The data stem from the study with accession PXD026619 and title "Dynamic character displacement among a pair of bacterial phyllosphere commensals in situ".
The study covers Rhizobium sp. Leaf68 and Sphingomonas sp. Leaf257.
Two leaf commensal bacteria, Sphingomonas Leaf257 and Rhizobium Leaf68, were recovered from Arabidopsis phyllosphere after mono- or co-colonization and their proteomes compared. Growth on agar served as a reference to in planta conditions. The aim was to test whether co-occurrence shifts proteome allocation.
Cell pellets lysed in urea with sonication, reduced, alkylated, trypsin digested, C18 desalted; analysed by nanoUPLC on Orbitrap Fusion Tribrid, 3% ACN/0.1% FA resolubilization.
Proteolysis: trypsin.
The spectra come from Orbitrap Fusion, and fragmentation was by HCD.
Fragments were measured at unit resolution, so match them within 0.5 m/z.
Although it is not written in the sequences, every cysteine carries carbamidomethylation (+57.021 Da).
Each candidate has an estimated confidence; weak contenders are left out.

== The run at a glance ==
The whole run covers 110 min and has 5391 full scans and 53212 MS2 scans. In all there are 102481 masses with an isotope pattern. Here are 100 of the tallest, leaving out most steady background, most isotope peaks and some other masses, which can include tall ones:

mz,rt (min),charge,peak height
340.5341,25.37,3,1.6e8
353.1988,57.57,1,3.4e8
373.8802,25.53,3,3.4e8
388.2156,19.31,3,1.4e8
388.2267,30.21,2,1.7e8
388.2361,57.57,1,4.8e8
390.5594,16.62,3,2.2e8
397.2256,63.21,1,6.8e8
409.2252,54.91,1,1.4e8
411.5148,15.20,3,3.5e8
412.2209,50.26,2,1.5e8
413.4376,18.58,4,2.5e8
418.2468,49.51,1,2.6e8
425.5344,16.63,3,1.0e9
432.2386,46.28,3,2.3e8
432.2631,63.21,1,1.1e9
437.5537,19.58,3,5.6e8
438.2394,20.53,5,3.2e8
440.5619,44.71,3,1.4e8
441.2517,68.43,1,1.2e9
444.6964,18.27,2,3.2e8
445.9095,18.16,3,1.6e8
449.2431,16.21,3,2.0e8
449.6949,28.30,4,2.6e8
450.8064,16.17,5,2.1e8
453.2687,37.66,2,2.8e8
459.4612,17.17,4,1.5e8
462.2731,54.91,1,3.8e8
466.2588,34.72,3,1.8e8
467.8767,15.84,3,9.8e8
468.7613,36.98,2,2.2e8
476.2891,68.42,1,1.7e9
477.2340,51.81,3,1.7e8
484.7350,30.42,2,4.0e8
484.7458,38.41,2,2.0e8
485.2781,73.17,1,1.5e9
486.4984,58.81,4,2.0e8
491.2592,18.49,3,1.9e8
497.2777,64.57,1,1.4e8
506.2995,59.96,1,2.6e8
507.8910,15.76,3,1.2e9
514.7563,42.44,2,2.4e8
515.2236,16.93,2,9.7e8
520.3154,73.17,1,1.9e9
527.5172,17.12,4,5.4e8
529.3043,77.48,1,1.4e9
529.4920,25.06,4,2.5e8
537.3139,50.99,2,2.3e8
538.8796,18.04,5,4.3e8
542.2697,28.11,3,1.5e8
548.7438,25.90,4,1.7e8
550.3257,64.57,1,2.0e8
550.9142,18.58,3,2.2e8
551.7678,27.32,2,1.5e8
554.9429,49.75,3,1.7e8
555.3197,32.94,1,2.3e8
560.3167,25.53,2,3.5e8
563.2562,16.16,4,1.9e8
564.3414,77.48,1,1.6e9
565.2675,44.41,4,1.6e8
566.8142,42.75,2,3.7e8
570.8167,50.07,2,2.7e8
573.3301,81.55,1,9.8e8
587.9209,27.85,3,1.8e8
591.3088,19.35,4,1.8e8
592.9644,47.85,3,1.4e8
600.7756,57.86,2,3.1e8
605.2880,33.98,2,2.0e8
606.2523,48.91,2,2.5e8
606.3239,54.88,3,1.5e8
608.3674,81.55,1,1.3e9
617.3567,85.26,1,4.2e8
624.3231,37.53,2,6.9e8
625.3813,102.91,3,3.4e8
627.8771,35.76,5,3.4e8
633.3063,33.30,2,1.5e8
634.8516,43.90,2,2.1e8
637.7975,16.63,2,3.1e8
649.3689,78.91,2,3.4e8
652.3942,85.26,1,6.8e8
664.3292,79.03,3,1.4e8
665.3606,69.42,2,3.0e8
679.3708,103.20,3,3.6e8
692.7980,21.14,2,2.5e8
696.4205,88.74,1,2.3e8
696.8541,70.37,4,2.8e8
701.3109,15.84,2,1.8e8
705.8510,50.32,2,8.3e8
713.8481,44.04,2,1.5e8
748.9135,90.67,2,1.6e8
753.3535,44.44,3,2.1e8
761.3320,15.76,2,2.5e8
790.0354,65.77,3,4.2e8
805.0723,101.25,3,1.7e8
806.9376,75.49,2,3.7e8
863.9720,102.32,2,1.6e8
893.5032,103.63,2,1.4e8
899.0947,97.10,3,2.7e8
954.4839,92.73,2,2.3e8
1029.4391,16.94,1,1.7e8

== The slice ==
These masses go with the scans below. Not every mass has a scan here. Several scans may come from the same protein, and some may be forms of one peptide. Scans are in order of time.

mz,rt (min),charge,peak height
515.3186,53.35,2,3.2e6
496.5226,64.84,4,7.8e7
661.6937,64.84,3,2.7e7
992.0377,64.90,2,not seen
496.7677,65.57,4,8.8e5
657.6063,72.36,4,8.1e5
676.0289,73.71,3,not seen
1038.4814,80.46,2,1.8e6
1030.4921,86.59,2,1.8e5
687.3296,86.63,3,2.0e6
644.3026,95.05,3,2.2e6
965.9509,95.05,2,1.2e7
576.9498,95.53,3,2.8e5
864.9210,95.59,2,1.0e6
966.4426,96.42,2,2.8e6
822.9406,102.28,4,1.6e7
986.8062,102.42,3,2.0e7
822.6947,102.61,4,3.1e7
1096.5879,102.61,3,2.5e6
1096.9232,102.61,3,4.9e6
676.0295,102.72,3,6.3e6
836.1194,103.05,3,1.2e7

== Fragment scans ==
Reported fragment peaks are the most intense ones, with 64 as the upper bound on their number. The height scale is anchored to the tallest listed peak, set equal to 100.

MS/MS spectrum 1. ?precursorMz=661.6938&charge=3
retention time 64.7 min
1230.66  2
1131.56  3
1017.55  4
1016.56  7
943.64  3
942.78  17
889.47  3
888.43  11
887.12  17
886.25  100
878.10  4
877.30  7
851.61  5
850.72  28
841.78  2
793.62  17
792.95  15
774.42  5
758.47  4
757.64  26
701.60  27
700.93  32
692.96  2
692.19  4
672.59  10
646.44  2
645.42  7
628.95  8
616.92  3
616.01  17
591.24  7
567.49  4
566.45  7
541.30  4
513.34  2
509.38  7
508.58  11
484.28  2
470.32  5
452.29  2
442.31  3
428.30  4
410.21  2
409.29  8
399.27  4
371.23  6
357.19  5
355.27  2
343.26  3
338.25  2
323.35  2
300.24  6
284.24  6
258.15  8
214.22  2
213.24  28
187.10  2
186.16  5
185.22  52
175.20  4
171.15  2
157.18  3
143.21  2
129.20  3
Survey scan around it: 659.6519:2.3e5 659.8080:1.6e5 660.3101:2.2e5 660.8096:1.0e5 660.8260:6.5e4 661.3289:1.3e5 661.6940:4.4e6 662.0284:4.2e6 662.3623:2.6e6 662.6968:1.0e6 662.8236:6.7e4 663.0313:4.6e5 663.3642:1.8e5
Assigned peaks: {"y16(2+)": 886.25, "a2": 185.22, "y12(2+)": 700.93, "y15(2+)": 850.72, "b2": 213.24, "y13(2+)": 757.64, "y17(2+)": 942.78, "y10(2+)": 616.01, "y14(2+)": 792.95, "y7": 888.43, "y11(2+)": 672.59, "y17(3+)": 628.95, "y3": 409.29, "y5": 645.42, "y8": 1016.56, "b3": 284.24, "b5": 470.32, "y6": 774.42, "b4": 399.27, "y1": 175.20, "y8 M+1": 1017.55, "y7 M+1": 889.47, "y9": 1131.56, "y1-18": 157.18, "y2": 338.25, "y10": 1230.66, "y5 M+1": 646.44, "y3 M+1": 410.21, "b5-18": 452.29}
Candidate peptides:
  VLADALGIVDKNEHVAYR (confidence 99%)

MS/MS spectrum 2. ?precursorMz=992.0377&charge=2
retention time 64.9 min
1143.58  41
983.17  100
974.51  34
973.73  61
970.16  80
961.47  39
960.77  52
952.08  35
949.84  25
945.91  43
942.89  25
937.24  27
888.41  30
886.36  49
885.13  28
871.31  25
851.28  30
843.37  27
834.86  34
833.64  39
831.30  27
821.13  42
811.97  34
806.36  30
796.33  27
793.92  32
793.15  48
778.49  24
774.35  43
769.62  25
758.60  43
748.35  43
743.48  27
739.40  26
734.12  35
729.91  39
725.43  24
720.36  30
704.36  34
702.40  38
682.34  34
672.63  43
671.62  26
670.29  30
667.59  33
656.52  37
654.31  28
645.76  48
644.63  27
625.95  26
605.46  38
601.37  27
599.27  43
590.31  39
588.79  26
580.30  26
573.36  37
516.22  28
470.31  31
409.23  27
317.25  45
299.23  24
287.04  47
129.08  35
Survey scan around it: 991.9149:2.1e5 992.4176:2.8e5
Same neutral mass as scan 1, at another charge and at about the same time. The peaks in common include that scan's b5, y3, y6, y7, y11(2+), y14(2+) and y17(2+).
Assigned peaks: {"precursor-18(2+)": 983.17, "y14(2+)": 793.15, "y11(2+)": 672.63, "y6": 774.35, "b5": 470.31, "y7": 888.41, "y3": 409.23, "y17(2+)": 942.89, "y7-17": 871.31, "a8": 725.43}
Candidate peptides:
  VLADALGIVDKNEHVAYR (confidence 95%)

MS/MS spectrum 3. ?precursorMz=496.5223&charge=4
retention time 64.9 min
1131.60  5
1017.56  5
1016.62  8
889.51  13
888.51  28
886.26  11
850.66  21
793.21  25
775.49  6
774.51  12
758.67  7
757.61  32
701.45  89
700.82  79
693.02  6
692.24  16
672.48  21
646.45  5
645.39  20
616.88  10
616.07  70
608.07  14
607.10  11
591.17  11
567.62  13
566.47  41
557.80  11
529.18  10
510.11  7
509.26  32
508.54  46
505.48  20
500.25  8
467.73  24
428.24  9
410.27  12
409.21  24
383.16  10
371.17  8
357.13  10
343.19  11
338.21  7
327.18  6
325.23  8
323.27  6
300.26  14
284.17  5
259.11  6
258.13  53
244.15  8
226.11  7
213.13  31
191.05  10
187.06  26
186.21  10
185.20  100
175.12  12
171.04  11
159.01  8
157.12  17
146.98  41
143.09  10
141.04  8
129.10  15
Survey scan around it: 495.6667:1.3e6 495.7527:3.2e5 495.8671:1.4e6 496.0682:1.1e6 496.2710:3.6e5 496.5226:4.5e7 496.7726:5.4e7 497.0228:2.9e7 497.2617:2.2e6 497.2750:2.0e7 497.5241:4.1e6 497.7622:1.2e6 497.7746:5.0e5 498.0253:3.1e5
The same neutral mass as scan 1, in a different charge state and at about the same time. The peaks in common include scan 1's y9, y10(2+), y11(2+), y12(2+), y13(2+), y14(2+), y15(2+) and y16(2+).
Assigned peaks: {"a2": 185.20, "y12(2+)": 700.82, "y10(2+)": 616.07, "y9(2+)": 566.47, "y13(2+)": 757.61, "y8(2+)": 509.26, "b2": 213.13, "y7": 888.51, "y14(2+)": 793.21, "y3": 409.21, "y12(3+)": 467.73, "y15(2+)": 850.66, "y11(2+)": 672.48, "y5": 645.39, "y13(3+)": 505.48, "y1-18": 157.12, "y7 M+1": 889.51, "y6": 774.51, "y1": 175.12, "y16(2+)": 886.26, "y16(3+)": 591.17, "y14(3+)": 529.18, "y8": 1016.62, "a4": 371.17, "y2": 338.21, "y6 M+1": 775.49, "y5(2+)": 323.27, "b3": 284.17, "y9": 1131.60, "y5 M+1": 646.45, "y8 M+1": 1017.56}
Candidate peptides:
  VLADALGIVDKNEHVAYR (confidence 99%)

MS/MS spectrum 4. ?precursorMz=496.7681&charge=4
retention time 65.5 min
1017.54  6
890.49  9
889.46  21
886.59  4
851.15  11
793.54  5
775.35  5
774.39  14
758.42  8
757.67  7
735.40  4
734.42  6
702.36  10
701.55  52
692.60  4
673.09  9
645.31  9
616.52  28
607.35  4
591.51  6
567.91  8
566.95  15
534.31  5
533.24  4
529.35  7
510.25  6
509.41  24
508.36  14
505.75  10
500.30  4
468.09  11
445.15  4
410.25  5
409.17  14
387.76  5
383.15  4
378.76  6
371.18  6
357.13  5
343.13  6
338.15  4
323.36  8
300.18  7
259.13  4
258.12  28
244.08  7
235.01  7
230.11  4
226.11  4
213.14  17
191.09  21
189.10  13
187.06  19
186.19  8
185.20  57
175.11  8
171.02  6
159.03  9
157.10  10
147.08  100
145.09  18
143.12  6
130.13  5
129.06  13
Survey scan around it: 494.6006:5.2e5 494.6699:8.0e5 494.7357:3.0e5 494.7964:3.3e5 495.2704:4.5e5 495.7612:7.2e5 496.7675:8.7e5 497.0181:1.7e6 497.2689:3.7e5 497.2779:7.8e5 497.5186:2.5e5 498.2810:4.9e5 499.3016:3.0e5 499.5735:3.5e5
Compared with scan 2, this peptide measures about 0.98 Da heavier. The peaks in common include scan 2's y3, y6, y11(2+) and y14(2+).
Assigned peaks: {"a2": 185.20, "y12(2+)": 701.55, "y10(2+)": 616.52, "y8(2+)": 509.41, "y7": 889.46, "b2": 213.14, "y9(2+)": 566.95, "y4": 508.36, "y6": 774.39, "y3": 409.17, "y15(2+)": 851.15, "y12(3+)": 468.09, "y1-18": 157.10, "y13(3+)": 505.75, "y11(2+)": 673.09, "y5": 645.31, "y7 M+1": 890.49, "y1": 175.11, "a4": 371.18, "y8": 1017.54, "y6(2+)": 387.76, "y14(2+)": 793.54, "y6 M+1": 775.35, "y3 M+1": 410.25, "y2": 338.15, "y16(2+)": 886.59}
Candidate peptides:
  VLADALGIVDKN(deam)EHVAYR (confidence 98%)

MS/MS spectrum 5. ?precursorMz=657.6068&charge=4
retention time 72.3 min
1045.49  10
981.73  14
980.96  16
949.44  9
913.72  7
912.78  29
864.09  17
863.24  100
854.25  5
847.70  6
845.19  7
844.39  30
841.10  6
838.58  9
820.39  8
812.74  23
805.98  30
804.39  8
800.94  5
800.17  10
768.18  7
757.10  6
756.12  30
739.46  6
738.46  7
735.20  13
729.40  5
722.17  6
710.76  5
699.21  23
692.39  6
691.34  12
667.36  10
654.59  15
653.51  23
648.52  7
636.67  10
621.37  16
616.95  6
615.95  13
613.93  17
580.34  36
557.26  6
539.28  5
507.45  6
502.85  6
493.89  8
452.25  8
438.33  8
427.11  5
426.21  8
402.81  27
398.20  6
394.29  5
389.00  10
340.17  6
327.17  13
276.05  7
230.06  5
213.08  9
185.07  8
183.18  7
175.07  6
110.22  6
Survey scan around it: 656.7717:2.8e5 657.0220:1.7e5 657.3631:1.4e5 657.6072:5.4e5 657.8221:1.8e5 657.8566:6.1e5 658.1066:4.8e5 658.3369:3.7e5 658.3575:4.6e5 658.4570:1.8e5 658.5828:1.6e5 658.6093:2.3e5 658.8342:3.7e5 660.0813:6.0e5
Assigned peaks: {"y16(2+)": 863.24, "y22(3+)": 805.98, "y14(2+)": 756.12, "y23(3+)": 844.39, "y17(2+)": 912.78, "b7(2+)": 402.81, "y13(2+)": 699.21, "y11(2+)": 613.93, "y18(2+)": 980.96, "b3": 327.17, "y19(2+)": 1045.49, "y3": 389.00, "b6": 667.36, "y7": 800.17, "b2": 213.08, "b7": 804.39, "b8(2+)": 452.25, "a2": 185.07, "b4": 426.21, "b9(2+)": 502.85, "y1": 175.07, "b5": 539.28}
Candidate peptides:
  PDNVIQHVTINGLNVGRNPAETLR (confidence 99%)

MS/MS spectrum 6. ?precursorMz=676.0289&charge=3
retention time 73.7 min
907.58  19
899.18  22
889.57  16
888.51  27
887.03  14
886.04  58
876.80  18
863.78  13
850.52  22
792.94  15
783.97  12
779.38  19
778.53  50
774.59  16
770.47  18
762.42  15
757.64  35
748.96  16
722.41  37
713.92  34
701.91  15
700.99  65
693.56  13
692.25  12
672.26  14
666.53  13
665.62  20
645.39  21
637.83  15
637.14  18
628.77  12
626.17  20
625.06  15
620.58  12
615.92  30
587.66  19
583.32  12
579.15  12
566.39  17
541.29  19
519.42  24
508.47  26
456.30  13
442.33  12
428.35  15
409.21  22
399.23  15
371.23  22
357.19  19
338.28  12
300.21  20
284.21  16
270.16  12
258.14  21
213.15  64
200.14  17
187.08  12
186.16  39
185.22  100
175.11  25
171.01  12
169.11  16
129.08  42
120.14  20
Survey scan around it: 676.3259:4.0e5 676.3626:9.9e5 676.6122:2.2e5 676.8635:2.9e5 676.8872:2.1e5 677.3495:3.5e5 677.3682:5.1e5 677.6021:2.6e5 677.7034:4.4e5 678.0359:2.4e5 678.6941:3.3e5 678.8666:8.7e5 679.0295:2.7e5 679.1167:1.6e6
Assigned peaks: nothing assigned
Candidate peptides: none found

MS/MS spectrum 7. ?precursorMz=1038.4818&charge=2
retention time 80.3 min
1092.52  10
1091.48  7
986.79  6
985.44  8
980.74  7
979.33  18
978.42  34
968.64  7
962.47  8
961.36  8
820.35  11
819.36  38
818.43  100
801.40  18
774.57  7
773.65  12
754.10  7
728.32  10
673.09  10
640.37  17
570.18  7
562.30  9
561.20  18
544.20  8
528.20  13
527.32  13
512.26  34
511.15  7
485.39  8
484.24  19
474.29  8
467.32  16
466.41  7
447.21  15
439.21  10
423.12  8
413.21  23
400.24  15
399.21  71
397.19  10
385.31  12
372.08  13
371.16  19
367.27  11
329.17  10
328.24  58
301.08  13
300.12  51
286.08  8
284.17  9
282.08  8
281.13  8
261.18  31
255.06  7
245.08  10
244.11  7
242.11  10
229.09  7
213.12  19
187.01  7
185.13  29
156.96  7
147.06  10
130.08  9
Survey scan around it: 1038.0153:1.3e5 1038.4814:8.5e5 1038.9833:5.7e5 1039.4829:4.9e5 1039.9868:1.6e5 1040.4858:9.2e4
Assigned peaks: {"y6": 818.43, "b4": 399.21, "b3": 328.24, "a3": 300.12, "y6 M+1": 819.36, "b5": 512.26, "y7": 978.42, "y2": 261.18, "a2": 185.13, "a5": 484.24, "a4": 371.16, "b2": 213.12, "y4": 561.20, "y6-17": 801.40, "y7 M+1": 979.33, "b6": 640.37, "y3": 447.21, "b4 M+1": 400.24, "y1": 147.06, "y1-17": 130.08, "b9": 985.44, "y4-17": 544.20, "y7-17": 961.36, "y2-17": 244.11, "y8": 1091.48}
Candidate peptides:
  VLDALQTDELCPCNWNK (confidence 99%)

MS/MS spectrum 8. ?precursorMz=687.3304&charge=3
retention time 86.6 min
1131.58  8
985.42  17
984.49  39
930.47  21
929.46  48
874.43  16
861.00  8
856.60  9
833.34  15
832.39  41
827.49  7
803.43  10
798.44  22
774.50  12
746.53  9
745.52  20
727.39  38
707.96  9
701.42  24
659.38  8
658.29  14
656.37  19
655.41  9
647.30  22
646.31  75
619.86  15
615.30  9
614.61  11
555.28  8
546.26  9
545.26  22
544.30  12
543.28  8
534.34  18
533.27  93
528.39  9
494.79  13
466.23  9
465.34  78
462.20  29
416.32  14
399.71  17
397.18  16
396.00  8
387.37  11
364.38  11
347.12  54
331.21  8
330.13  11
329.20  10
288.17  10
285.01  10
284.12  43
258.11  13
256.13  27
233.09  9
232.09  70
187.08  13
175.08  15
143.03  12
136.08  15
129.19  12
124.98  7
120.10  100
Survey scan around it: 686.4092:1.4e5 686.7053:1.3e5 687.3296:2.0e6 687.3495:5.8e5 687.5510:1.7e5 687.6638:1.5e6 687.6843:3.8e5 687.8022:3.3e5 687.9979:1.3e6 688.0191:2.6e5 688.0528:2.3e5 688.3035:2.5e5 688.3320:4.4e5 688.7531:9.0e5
Assigned peaks: {"immonium F": 120.10, "y5": 533.27, "y8(2+)": 465.34, "y6": 646.31, "y2": 232.09, "y3": 347.12, "y8": 929.46, "y7": 832.39, "b10": 984.49, "b7": 727.39, "y4": 462.20, "y6 M+1": 647.30, "b8": 798.44, "y8 M+1": 930.47, "b6": 656.37, "y5 M+1": 534.34, "b10 M+1": 985.42, "b8(2+)": 399.71, "y7 M+1": 833.34, "y1": 175.08, "b7(2+)": 364.38, "y3-17": 330.13, "b13(2+)": 707.96, "y16-18(2+)": 856.60, "b12(2+)": 615.30, "b5": 543.28, "b3": 331.21, "b11": 1131.58}
Candidate peptides:
  KSDPDLAAADFPWIADN(deam)GR (confidence 98%)

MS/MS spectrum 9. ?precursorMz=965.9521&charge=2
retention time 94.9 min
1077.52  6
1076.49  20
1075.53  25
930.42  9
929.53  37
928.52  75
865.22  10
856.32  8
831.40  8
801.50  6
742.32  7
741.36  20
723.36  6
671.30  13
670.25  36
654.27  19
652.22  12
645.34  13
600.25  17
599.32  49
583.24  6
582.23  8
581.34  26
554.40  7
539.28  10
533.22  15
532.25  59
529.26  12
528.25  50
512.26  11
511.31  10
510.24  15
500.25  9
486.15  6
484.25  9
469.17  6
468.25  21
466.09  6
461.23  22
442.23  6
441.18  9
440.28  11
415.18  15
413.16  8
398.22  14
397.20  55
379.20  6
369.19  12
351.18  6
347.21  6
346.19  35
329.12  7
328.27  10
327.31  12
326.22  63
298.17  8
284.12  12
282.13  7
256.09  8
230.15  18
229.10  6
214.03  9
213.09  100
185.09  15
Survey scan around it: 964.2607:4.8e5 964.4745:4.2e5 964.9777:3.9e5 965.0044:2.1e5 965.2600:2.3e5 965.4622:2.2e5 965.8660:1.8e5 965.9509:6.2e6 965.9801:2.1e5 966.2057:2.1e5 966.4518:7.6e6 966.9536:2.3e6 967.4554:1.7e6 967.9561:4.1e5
Assigned peaks: {"y8": 928.52, "y5": 532.25, "b4-18": 397.20, "b5": 528.25, "b6": 599.32, "y8 M+1": 929.53, "b7": 670.25, "y3": 346.19, "b6-18": 581.34, "y9": 1075.53, "y4": 461.23, "y9 M+1": 1076.49, "b8": 741.36, "b6 M+1": 600.25, "y5 M+1": 533.22, "b5-18": 510.24, "b2-18": 185.09, "b4": 415.18, "b4-18 M+1": 398.22, "b7 M+1": 671.30, "y6": 645.34, "b7-18": 652.22, "b5 M+1": 529.26, "y16(2+)": 865.22, "a5": 500.25, "b6-18 M+1": 582.23, "y7": 831.40, "b9": 856.32, "b8 M+1": 742.32, "b3-18": 282.13, "b8-18": 723.36}
Candidate peptides:
  SDPDLAAADFPWIADNGR (confidence 99%)

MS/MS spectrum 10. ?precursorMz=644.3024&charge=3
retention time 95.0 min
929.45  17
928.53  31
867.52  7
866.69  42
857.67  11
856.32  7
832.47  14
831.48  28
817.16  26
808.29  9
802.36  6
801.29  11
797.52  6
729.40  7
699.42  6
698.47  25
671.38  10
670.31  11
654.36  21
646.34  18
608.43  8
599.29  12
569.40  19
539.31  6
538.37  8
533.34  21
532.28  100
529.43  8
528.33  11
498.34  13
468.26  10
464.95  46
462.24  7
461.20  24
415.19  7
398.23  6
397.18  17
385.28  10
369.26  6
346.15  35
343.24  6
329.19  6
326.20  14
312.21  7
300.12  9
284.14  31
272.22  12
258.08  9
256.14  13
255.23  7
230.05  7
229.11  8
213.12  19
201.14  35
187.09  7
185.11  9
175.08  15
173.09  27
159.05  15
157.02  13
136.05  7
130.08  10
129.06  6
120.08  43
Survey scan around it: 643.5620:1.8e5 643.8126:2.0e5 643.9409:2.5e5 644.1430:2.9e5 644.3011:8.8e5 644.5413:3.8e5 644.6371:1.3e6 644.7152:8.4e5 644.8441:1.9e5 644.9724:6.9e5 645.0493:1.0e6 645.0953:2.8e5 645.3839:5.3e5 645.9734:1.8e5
Same neutral mass as scan 9, in a different charge state and at about the same time. Shared peaks include that scan's b6, b7, b9, y3, y4, y5, y7 and y8.
Assigned peaks: {"y5": 532.28, "y8(2+)": 464.95, "immonium F": 120.08, "y3": 346.15, "y8": 928.53, "y7": 831.48, "y4": 461.20, "y5 M+1": 533.34, "b4-18": 397.18, "y8 M+1": 929.45, "immonium W": 159.05, "y1": 175.08, "y7 M+1": 832.47, "b6": 599.29, "a3": 272.22, "b7": 670.31, "b5": 528.33, "b3": 300.12, "b2-18": 185.11, "y9(2+)": 538.37, "b9": 856.32, "b4": 415.19, "y4 M+1": 462.24, "y3-17": 329.19, "b4-18 M+1": 398.23}
Candidate peptides:
  SDPDLAAADFPWIADNGR (confidence 99%)

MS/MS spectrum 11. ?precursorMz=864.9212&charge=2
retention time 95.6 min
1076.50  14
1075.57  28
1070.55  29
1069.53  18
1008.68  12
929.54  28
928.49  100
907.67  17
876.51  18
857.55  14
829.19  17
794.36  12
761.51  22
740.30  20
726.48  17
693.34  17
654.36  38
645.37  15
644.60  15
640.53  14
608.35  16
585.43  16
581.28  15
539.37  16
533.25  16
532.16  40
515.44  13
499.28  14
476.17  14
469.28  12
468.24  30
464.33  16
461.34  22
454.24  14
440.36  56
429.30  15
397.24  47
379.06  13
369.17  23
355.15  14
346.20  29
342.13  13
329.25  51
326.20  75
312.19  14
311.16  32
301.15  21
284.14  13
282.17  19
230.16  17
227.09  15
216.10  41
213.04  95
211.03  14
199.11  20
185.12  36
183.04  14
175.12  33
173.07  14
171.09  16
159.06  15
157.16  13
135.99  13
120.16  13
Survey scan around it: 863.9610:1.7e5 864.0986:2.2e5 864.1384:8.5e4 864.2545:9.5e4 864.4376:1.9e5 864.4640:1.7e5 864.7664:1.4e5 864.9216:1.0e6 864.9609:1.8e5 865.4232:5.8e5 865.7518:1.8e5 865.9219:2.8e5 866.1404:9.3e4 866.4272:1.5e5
Compared with scan 10, this peptide measures about 202.06 Da lighter. Shared peaks include scan 10's y1, y3, y4, y5 and y8. Moved by the same mass: scan 10's b4 to 213.04 (b2 here), b5 to 326.20 (b3 here), b6 to 397.24 (b4 here), b7 to 468.24 (b5 here), b9 to 654.36 (b7 here).
Assigned peaks: {"y8": 928.49, "b2": 213.04, "b3": 326.20, "b4": 397.24, "y5": 532.16, "b7": 654.36, "a2": 185.12, "y1": 175.12, "b5": 468.24, "y3": 346.20, "y8 M+1": 929.54, "y9": 1075.57, "a4": 369.17, "y4": 461.34, "b6": 539.37, "y5 M+1": 533.25, "immonium W": 159.06, "y6": 645.37, "y9 M+1": 1076.50, "immonium F": 120.16, "y1-18": 157.16, "b5 M+1": 469.28}
Candidate peptides:
  PDLAAADFPWIADNGR (confidence 99%)

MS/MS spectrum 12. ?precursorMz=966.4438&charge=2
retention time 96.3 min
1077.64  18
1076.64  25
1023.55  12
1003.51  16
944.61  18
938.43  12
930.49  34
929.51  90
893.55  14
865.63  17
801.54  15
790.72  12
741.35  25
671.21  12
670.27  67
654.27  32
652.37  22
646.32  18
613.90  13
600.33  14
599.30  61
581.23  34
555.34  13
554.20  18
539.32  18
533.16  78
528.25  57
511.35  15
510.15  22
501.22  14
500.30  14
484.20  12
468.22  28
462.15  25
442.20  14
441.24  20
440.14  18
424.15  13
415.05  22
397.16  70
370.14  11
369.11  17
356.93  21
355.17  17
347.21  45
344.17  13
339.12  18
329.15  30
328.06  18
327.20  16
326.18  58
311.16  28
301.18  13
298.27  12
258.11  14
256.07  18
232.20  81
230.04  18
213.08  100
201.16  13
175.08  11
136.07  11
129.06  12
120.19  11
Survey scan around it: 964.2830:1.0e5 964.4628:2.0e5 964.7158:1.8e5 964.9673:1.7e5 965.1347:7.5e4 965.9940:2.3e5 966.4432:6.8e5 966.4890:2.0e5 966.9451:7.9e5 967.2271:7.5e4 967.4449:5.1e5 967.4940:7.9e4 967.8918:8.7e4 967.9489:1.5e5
Compared with scan 9, the neutral mass is about 0.98 Da heavier. The peaks in common include scan 9's b4, b5, b6, b7, b8 and y16(2+).
Assigned peaks: {"y8": 929.51, "y2": 232.20, "y5": 533.16, "b4-18": 397.16, "b7": 670.27, "b6": 599.30, "b5": 528.25, "y3": 347.21, "b6-18": 581.23, "y8 M+1": 930.49, "y3-18": 329.15, "b8": 741.35, "y9": 1076.64, "y4": 462.15, "b4": 415.05, "b7-18": 652.37, "b5-18": 510.15, "y9 M+1": 1077.64, "y6": 646.32, "y16(2+)": 865.63, "b10": 1003.51, "b6 M+1": 600.33, "a5": 500.30, "b7 M+1": 671.21, "a2 or y1": 175.08, "immonium F": 120.19}
Candidate peptides:
  SDPDLAAADFPWIADN(deam)GR (confidence 99%)

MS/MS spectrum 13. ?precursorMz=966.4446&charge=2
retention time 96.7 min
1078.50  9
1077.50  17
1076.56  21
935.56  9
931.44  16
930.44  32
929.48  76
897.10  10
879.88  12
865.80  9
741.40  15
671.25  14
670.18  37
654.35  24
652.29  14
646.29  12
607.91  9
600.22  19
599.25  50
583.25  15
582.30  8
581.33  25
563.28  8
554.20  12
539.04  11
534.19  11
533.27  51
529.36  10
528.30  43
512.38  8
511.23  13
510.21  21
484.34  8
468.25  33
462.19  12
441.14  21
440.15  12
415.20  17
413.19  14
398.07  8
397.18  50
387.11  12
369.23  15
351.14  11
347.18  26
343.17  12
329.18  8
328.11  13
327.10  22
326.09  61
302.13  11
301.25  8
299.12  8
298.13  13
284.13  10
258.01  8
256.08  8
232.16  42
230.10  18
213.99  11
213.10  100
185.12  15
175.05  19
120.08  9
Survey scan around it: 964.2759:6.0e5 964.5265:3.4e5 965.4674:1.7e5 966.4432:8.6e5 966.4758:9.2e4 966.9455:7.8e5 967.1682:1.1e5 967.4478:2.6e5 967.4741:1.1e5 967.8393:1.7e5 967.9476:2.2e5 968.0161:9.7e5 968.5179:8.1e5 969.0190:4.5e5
The same precursor as scan 12 and at about the same time. Recurring here: scan 12's b8, y2, y3, y4, y5, y6, y8 and y9.
Assigned peaks: {"y8": 929.48, "y5": 533.27, "b6": 599.25, "b4-18": 397.18, "b5": 528.30, "y2": 232.16, "b7": 670.18, "y8 M+1": 930.44, "y3": 347.18, "b6-18": 581.33, "b5-18": 510.21, "y9": 1076.56, "b6 M+1": 600.22, "a2 or y1": 175.05, "y9 M+1": 1077.50, "b4": 415.20, "b8": 741.40, "b2-18": 185.12, "b7 M+1": 671.25, "b7-18": 652.29, "y4": 462.19, "y6": 646.29, "a4": 387.11, "y9(2+)": 539.04, "y5 M+1": 534.19, "b5 M+1": 529.36, "immonium F": 120.08, "b4-18 M+1": 398.07, "b6-18 M+1": 582.30}
Candidate peptides:
  SDPDLAAADFPWIADN(deam)GR (confidence 99%)

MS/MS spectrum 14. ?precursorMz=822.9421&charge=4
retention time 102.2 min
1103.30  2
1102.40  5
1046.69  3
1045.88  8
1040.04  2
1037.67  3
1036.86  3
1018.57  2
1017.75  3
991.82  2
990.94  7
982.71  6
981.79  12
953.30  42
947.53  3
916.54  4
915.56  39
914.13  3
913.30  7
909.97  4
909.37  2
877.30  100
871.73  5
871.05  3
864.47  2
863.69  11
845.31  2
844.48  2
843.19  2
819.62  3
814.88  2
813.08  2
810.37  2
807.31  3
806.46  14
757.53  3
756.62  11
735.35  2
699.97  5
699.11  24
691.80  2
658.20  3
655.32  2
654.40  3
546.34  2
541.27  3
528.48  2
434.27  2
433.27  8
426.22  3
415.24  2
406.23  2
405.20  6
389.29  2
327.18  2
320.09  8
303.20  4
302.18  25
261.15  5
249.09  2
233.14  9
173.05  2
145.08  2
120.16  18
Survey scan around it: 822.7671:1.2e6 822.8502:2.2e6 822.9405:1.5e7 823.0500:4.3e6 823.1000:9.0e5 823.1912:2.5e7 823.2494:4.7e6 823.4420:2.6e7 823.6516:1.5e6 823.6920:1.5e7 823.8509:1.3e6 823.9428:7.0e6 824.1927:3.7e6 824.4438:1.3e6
Relative to scan 5, the neutral mass is about 661.34 Da heavier. Shared peaks include that scan's y3, y13(2+), y16(2+), y19(2+) and y22(3+).
Assigned peaks: {"y24(3+)": 877.30, "y26(3+)": 953.30, "y25(3+)": 915.56, "b3-18": 302.18, "y13(2+)": 699.11, "immonium F": 120.16, "y22(3+)": 806.46, "y18(2+)": 981.79, "y16(2+)": 863.69, "y14(2+)": 756.62, "y19(2+)": 1045.88, "b3": 320.09, "b4": 433.27, "y20(2+)": 1102.40, "b2": 173.05, "y15(2+)": 813.08, "b5": 546.34, "b4 M+1": 434.27, "y3": 389.29}
Candidate peptides:
  ATFIIDPDNVIQHVTIN(deam)GLNVGRNPAETLR (confidence 75%)
  ATFIIDPDNVIQHVTINGLNVGRN(deam)PAETLR (confidence 5%)
  ATFIIDPDNVIQHVTINGLN(deam)VGRNPAETLR (confidence 5%)

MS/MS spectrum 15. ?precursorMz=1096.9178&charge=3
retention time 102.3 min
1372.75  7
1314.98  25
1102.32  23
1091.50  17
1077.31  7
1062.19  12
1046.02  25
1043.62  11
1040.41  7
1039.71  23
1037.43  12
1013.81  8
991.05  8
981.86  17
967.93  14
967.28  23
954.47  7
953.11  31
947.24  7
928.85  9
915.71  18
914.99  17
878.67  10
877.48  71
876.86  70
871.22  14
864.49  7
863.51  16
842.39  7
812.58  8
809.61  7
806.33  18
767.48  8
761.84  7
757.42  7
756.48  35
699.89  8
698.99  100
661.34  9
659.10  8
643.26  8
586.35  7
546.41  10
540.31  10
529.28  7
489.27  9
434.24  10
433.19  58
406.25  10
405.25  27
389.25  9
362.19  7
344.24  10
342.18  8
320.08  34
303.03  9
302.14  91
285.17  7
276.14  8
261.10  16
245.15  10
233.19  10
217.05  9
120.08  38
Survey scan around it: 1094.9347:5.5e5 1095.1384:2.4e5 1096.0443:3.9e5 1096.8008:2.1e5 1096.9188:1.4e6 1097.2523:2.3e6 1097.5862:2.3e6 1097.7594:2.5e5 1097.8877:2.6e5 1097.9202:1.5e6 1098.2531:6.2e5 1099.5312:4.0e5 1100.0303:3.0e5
Relative to scan 5, this peptide measures about 661.33 Da heavier. Shared peaks include scan 5's y3, y13(2+), y14(2+), y16(2+) and y22(3+).
Assigned peaks: {"y13(2+)": 698.99, "b3-18": 302.14, "y24(3+)": 876.86, "b4": 433.19, "immonium F": 120.08, "y14(2+)": 756.48, "b3": 320.08, "y26(3+)": 953.11, "a4": 405.25, "y19(2+)": 1046.02, "y24(2+)": 1314.98, "y28(3+)": 1039.71, "y20(2+)": 1102.32, "y22(3+)": 806.33, "y18(2+)": 981.86, "y16(2+)": 863.51, "b4 M+1": 434.24, "b5": 546.41, "b6": 661.34, "y3": 389.25, "b6-18": 643.26}
Candidate peptides:
  ATFIIDPDNVIQHVTIN(deam)GLNVGRNPAETLR (confidence 85%)

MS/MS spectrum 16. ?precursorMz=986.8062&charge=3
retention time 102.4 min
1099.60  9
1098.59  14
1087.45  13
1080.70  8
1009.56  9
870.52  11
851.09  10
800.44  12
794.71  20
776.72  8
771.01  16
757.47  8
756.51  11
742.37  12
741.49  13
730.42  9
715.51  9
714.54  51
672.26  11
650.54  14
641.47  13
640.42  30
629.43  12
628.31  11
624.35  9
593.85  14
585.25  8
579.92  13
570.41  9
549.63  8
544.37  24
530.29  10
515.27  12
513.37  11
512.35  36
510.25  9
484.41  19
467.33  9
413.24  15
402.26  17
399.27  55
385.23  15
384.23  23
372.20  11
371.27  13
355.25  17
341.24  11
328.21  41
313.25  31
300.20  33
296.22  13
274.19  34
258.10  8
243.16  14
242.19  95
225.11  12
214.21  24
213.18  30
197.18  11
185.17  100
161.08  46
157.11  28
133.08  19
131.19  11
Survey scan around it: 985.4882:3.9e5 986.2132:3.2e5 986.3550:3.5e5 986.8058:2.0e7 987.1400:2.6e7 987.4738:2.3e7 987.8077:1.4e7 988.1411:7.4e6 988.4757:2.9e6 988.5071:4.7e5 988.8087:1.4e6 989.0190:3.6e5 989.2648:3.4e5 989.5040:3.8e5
Against scan 7, the neutral mass is about 882.45 Da heavier. The peaks in common include scan 7's b2, b3, b4, b5 and b6.
Assigned peaks: {"a2": 185.17, "b4": 399.27, "y2": 161.08, "b3": 328.21, "b5": 512.35, "y3": 274.19, "a3": 300.20, "b2": 213.18, "b6": 640.42, "y4-18": 384.23, "y4": 402.26, "b10": 1098.59, "a4 or b7(2+)": 371.27, "b7": 741.49, "b6 M+1": 641.47, "y5 or y10(2+)": 515.27, "b5 M+1": 513.37, "y15(2+)": 851.09, "b10 M+1": 1099.60}
Candidate peptides:
  VLDALQTDELCPCNWNKGDDVLQLAA (confidence 90%)

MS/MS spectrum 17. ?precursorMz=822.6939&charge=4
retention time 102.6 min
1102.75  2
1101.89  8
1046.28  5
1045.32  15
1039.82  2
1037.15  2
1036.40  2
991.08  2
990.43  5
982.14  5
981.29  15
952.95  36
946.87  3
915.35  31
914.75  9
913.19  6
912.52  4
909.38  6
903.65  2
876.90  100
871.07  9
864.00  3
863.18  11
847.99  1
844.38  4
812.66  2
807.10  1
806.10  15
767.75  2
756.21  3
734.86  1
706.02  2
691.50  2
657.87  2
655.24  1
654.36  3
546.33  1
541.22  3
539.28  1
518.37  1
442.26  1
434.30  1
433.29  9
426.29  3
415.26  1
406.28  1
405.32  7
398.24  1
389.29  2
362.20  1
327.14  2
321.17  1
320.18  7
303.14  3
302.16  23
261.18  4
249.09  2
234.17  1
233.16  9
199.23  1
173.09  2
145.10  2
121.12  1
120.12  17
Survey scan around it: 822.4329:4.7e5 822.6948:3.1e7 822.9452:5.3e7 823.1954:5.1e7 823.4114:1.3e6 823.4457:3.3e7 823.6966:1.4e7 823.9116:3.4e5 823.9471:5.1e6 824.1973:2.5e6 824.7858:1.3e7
Relative to scan 15, this peptide measures about 0.99 Da lighter. Recurring here: scan 15's b3, b4, y14(2+), y16(2+), y20(2+), y22(3+), y24(3+) and y26(3+).
Assigned peaks: {"y24(3+)": 876.90, "y26(3+)": 952.95, "b3-18": 302.16, "immonium F": 120.12, "y18(2+)": 981.29, "y19(2+)": 1045.32, "y22(3+)": 806.10, "y16(2+)": 863.18, "b4": 433.29, "y25(3+)": 914.75, "y20(2+)": 1101.89, "b3": 320.18, "a4": 405.32, "y27(3+)": 990.43, "y17(2+)": 912.52, "y23(3+)": 844.38, "y14(2+)": 756.21, "y15(2+)": 812.66, "b2": 173.09, "y17-18(2+)": 903.65, "b4 M+1": 434.30}
Candidate peptides:
  ATFIIDPDNVIQHVTINGLNVGRNPAETLR (confidence 99%)

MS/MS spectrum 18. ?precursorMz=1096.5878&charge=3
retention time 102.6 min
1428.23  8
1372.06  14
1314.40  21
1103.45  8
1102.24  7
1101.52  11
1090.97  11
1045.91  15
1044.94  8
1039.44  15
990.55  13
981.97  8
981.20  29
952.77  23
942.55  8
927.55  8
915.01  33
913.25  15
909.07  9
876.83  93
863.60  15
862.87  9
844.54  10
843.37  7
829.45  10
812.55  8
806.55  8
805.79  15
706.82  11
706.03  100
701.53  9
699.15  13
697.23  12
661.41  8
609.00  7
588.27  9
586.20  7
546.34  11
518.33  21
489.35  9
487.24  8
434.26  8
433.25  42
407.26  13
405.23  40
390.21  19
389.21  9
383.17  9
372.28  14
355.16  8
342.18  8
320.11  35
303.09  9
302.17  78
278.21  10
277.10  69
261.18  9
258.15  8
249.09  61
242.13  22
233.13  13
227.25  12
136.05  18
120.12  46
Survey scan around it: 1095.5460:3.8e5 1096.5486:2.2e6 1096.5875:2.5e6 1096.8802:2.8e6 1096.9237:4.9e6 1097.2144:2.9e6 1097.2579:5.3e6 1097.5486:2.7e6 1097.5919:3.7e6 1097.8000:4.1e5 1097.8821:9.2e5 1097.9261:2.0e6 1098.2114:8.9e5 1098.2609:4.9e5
The same neutral mass as scan 17, at another charge and at about the same time. The peaks in common include that scan's y18(2+), y19(2+), y20(2+), y22(3+), y24(3+), y25(3+), y26(3+) and y27(3+).
Assigned peaks: {"y24(3+)": 876.83, "b3-18": 302.17, "immonium F": 120.12, "b4": 433.25, "a4": 405.23, "b3": 320.11, "y25(3+)": 915.01, "y18(2+)": 981.20, "y26(3+)": 952.77, "y24(2+)": 1314.40, "y4": 518.33, "y28(3+)": 1039.44, "y22(3+)": 805.79, "y25(2+)": 1372.06, "y3-17": 372.28, "y27(3+)": 990.55, "y13(2+)": 699.15, "y19(3+)": 697.23, "precursor-18(3+)": 1090.97, "y20(2+)": 1101.52, "b5": 546.34, "y3": 389.21, "y16(2+)": 862.87, "b4 M+1": 434.26, "y19(2+)": 1044.94, "y15(2+)": 812.55, "b6": 661.41, "y26(2+)": 1428.23, "y17(3+)": 609.00}
Candidate peptides:
  ATFIIDPDNVIQHVTINGLNVGRNPAETLR (confidence 90%)

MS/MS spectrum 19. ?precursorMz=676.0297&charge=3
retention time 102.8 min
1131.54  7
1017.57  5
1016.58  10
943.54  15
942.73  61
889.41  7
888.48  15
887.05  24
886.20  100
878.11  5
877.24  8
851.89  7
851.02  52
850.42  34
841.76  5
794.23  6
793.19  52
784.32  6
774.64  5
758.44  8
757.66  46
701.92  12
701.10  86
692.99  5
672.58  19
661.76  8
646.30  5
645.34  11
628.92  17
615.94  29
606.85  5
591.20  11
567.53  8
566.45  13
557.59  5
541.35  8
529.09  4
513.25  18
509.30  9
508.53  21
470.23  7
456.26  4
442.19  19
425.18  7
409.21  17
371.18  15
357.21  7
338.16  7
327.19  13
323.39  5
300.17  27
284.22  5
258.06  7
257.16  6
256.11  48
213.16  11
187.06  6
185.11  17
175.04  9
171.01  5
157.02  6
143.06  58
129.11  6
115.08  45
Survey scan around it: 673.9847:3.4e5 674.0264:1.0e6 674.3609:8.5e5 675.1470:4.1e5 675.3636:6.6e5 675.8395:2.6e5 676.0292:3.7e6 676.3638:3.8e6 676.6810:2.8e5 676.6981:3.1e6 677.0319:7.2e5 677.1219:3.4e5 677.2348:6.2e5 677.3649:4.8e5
Against scan 2, the neutral mass is about 43.01 Da heavier. Recurring here: that scan's y3, y7, y11(2+), y14(2+) and y17(2+). Moved by the same mass: that scan's b5 to 513.25.
Assigned peaks: {"y16(2+)": 886.20, "y12(2+)": 701.10, "y17(2+)": 942.73, "b1": 143.06, "y14(2+)": 793.19, "b2": 256.11, "y13(2+)": 757.66, "a1": 115.08, "y15(2+)": 850.42, "y10(2+)": 615.94, "b4": 442.19, "y11(2+)": 672.58, "b5": 513.25, "y17(3+)": 628.92, "y3": 409.21, "y7": 888.48, "y9(2+)": 566.45, "b3": 327.19, "y5": 645.34, "y16(3+)": 591.20, "y8": 1016.58, "y1": 175.04, "y7 M+1": 889.41, "y2": 338.16, "y9": 1131.54, "y1-18": 157.02, "y5 M+1": 646.30, "y10-18(2+)": 606.85, "y8 M+1": 1017.57, "y5(2+)": 323.39}
Candidate peptides:
  (carb)-VLADALGIVDKNEHVAYR (confidence 90%)

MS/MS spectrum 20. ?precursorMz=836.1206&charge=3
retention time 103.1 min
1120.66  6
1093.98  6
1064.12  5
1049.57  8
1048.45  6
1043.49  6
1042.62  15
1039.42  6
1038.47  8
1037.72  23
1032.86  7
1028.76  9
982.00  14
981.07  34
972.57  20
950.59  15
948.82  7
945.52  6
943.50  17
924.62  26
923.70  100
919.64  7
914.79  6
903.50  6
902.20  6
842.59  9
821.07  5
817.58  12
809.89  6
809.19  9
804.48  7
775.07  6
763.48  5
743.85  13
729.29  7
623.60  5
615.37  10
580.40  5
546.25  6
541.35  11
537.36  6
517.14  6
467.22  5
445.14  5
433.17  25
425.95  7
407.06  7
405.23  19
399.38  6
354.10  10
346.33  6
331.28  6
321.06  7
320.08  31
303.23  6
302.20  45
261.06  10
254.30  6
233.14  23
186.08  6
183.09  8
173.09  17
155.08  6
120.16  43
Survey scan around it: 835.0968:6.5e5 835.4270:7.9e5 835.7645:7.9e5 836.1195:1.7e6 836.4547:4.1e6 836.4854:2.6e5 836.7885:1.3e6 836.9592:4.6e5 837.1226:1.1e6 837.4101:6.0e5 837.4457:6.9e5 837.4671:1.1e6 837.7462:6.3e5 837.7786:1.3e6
Against scan 18, the neutral mass is about 781.40 Da lighter. Recurring here: scan 18's b3, b4 and b5. Shifted by that mass, divided by the ion's charge: scan 18's y24(2+) to 923.70 (y17(2+) here), y25(2+) to 981.07 (y18(2+) here), y26(2+) to 1037.72 (y19(2+) here).
Assigned peaks: {"y17(2+)": 923.70, "b3-18": 302.20, "immonium F": 120.16, "y18(2+)": 981.07, "b3": 320.08, "b4": 433.17, "y19(2+)": 1037.72, "a4": 405.23, "b2": 173.09, "y9": 943.50, "y10": 1042.62, "y15(2+)": 817.58, "y5-17": 541.35, "y6": 615.37, "y8": 842.59, "y19-18(2+)": 1028.76, "y3": 331.28, "b5": 546.25, "b2-18": 155.08, "y10 M+1": 1043.49, "y4": 445.14}
Candidate peptides:
  ATFIIDPDNVIQHVTINGLNVGR (confidence 99%)

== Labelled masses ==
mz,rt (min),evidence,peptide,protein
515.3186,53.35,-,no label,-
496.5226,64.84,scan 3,VLADALGIVDKNEHVAYR,Alkyl hydroperoxide reductase C (A0ABU5LKP4)
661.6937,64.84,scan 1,VLADALGIVDKNEHVAYR,Alkyl hydroperoxide reductase C (A0ABU5LKP4)
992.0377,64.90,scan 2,VLADALGIVDKNEHVAYR,Alkyl hydroperoxide reductase C (A0ABU5LKP4)
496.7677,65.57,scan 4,VLADALGIVDKN(deam)EHVAYR,Alkyl hydroperoxide reductase C (A0ABU5LKP4)
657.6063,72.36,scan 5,PDNVIQHVTINGLNVGRNPAETLR,Alkyl hydroperoxide reductase C (A0ABU5LKP4)
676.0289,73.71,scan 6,no label,-
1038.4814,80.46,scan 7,VLDALQTDELCPCNWNK,Alkyl hydroperoxide reductase C (A0ABU5LKP4)
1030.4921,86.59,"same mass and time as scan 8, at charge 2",KSDPDLAAADFPWIADN(deam)GR,Alkyl hydroperoxide reductase C (A0ABU5LKP4)
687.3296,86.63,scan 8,KSDPDLAAADFPWIADN(deam)GR,Alkyl hydroperoxide reductase C (A0ABU5LKP4)
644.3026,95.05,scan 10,SDPDLAAADFPWIADNGR,Alkyl hydroperoxide reductase C (A0ABU5LKP4)
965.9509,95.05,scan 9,SDPDLAAADFPWIADNGR,Alkyl hydroperoxide reductase C (A0ABU5LKP4)
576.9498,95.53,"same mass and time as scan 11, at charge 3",PDLAAADFPWIADNGR,Alkyl hydroperoxide reductase C (A0ABU5LKP4)
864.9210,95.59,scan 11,PDLAAADFPWIADNGR,Alkyl hydroperoxide reductase C (A0ABU5LKP4)
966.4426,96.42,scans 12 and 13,SDPDLAAADFPWIADN(deam)GR,Alkyl hydroperoxide reductase C (A0ABU5LKP4)
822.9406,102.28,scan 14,ATFIIDPDNVIQHVTIN(deam)GLNVGRNPAETLR (site uncertain),Alkyl hydroperoxide reductase C (A0ABU5LKP4)
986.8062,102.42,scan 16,VLDALQTDELCPCNWNKGDDVLQLAA,Alkyl hydroperoxide reductase C (A0ABU5LKP4)
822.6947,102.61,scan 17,ATFIIDPDNVIQHVTINGLNVGRNPAETLR,Alkyl hydroperoxide reductase C (A0ABU5LKP4)
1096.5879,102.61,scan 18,ATFIIDPDNVIQHVTINGLNVGRNPAETLR,Alkyl hydroperoxide reductase C (A0ABU5LKP4)
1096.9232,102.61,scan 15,ATFIIDPDNVIQHVTIN(deam)GLNVGRNPAETLR,Alkyl hydroperoxide reductase C (A0ABU5LKP4)
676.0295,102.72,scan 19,(carb)-VLADALGIVDKNEHVAYR,Alkyl hydroperoxide reductase C (A0ABU5LKP4)
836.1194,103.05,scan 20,ATFIIDPDNVIQHVTINGLNVGR,Alkyl hydroperoxide reductase C (A0ABU5LKP4)

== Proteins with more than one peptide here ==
- Scans 1, 2, 3, 4, 5, 7, 8, 9, 10, 11, 12, 13, 14, 15, 16, 17, 18, 19 and 20: 9 peptides of Alkyl hydroperoxide reductase C (N4G62_00540, A0ABU5LKP4, Sphingomonas sanguinis). These scans cover residues 88-180 of its 181 residues.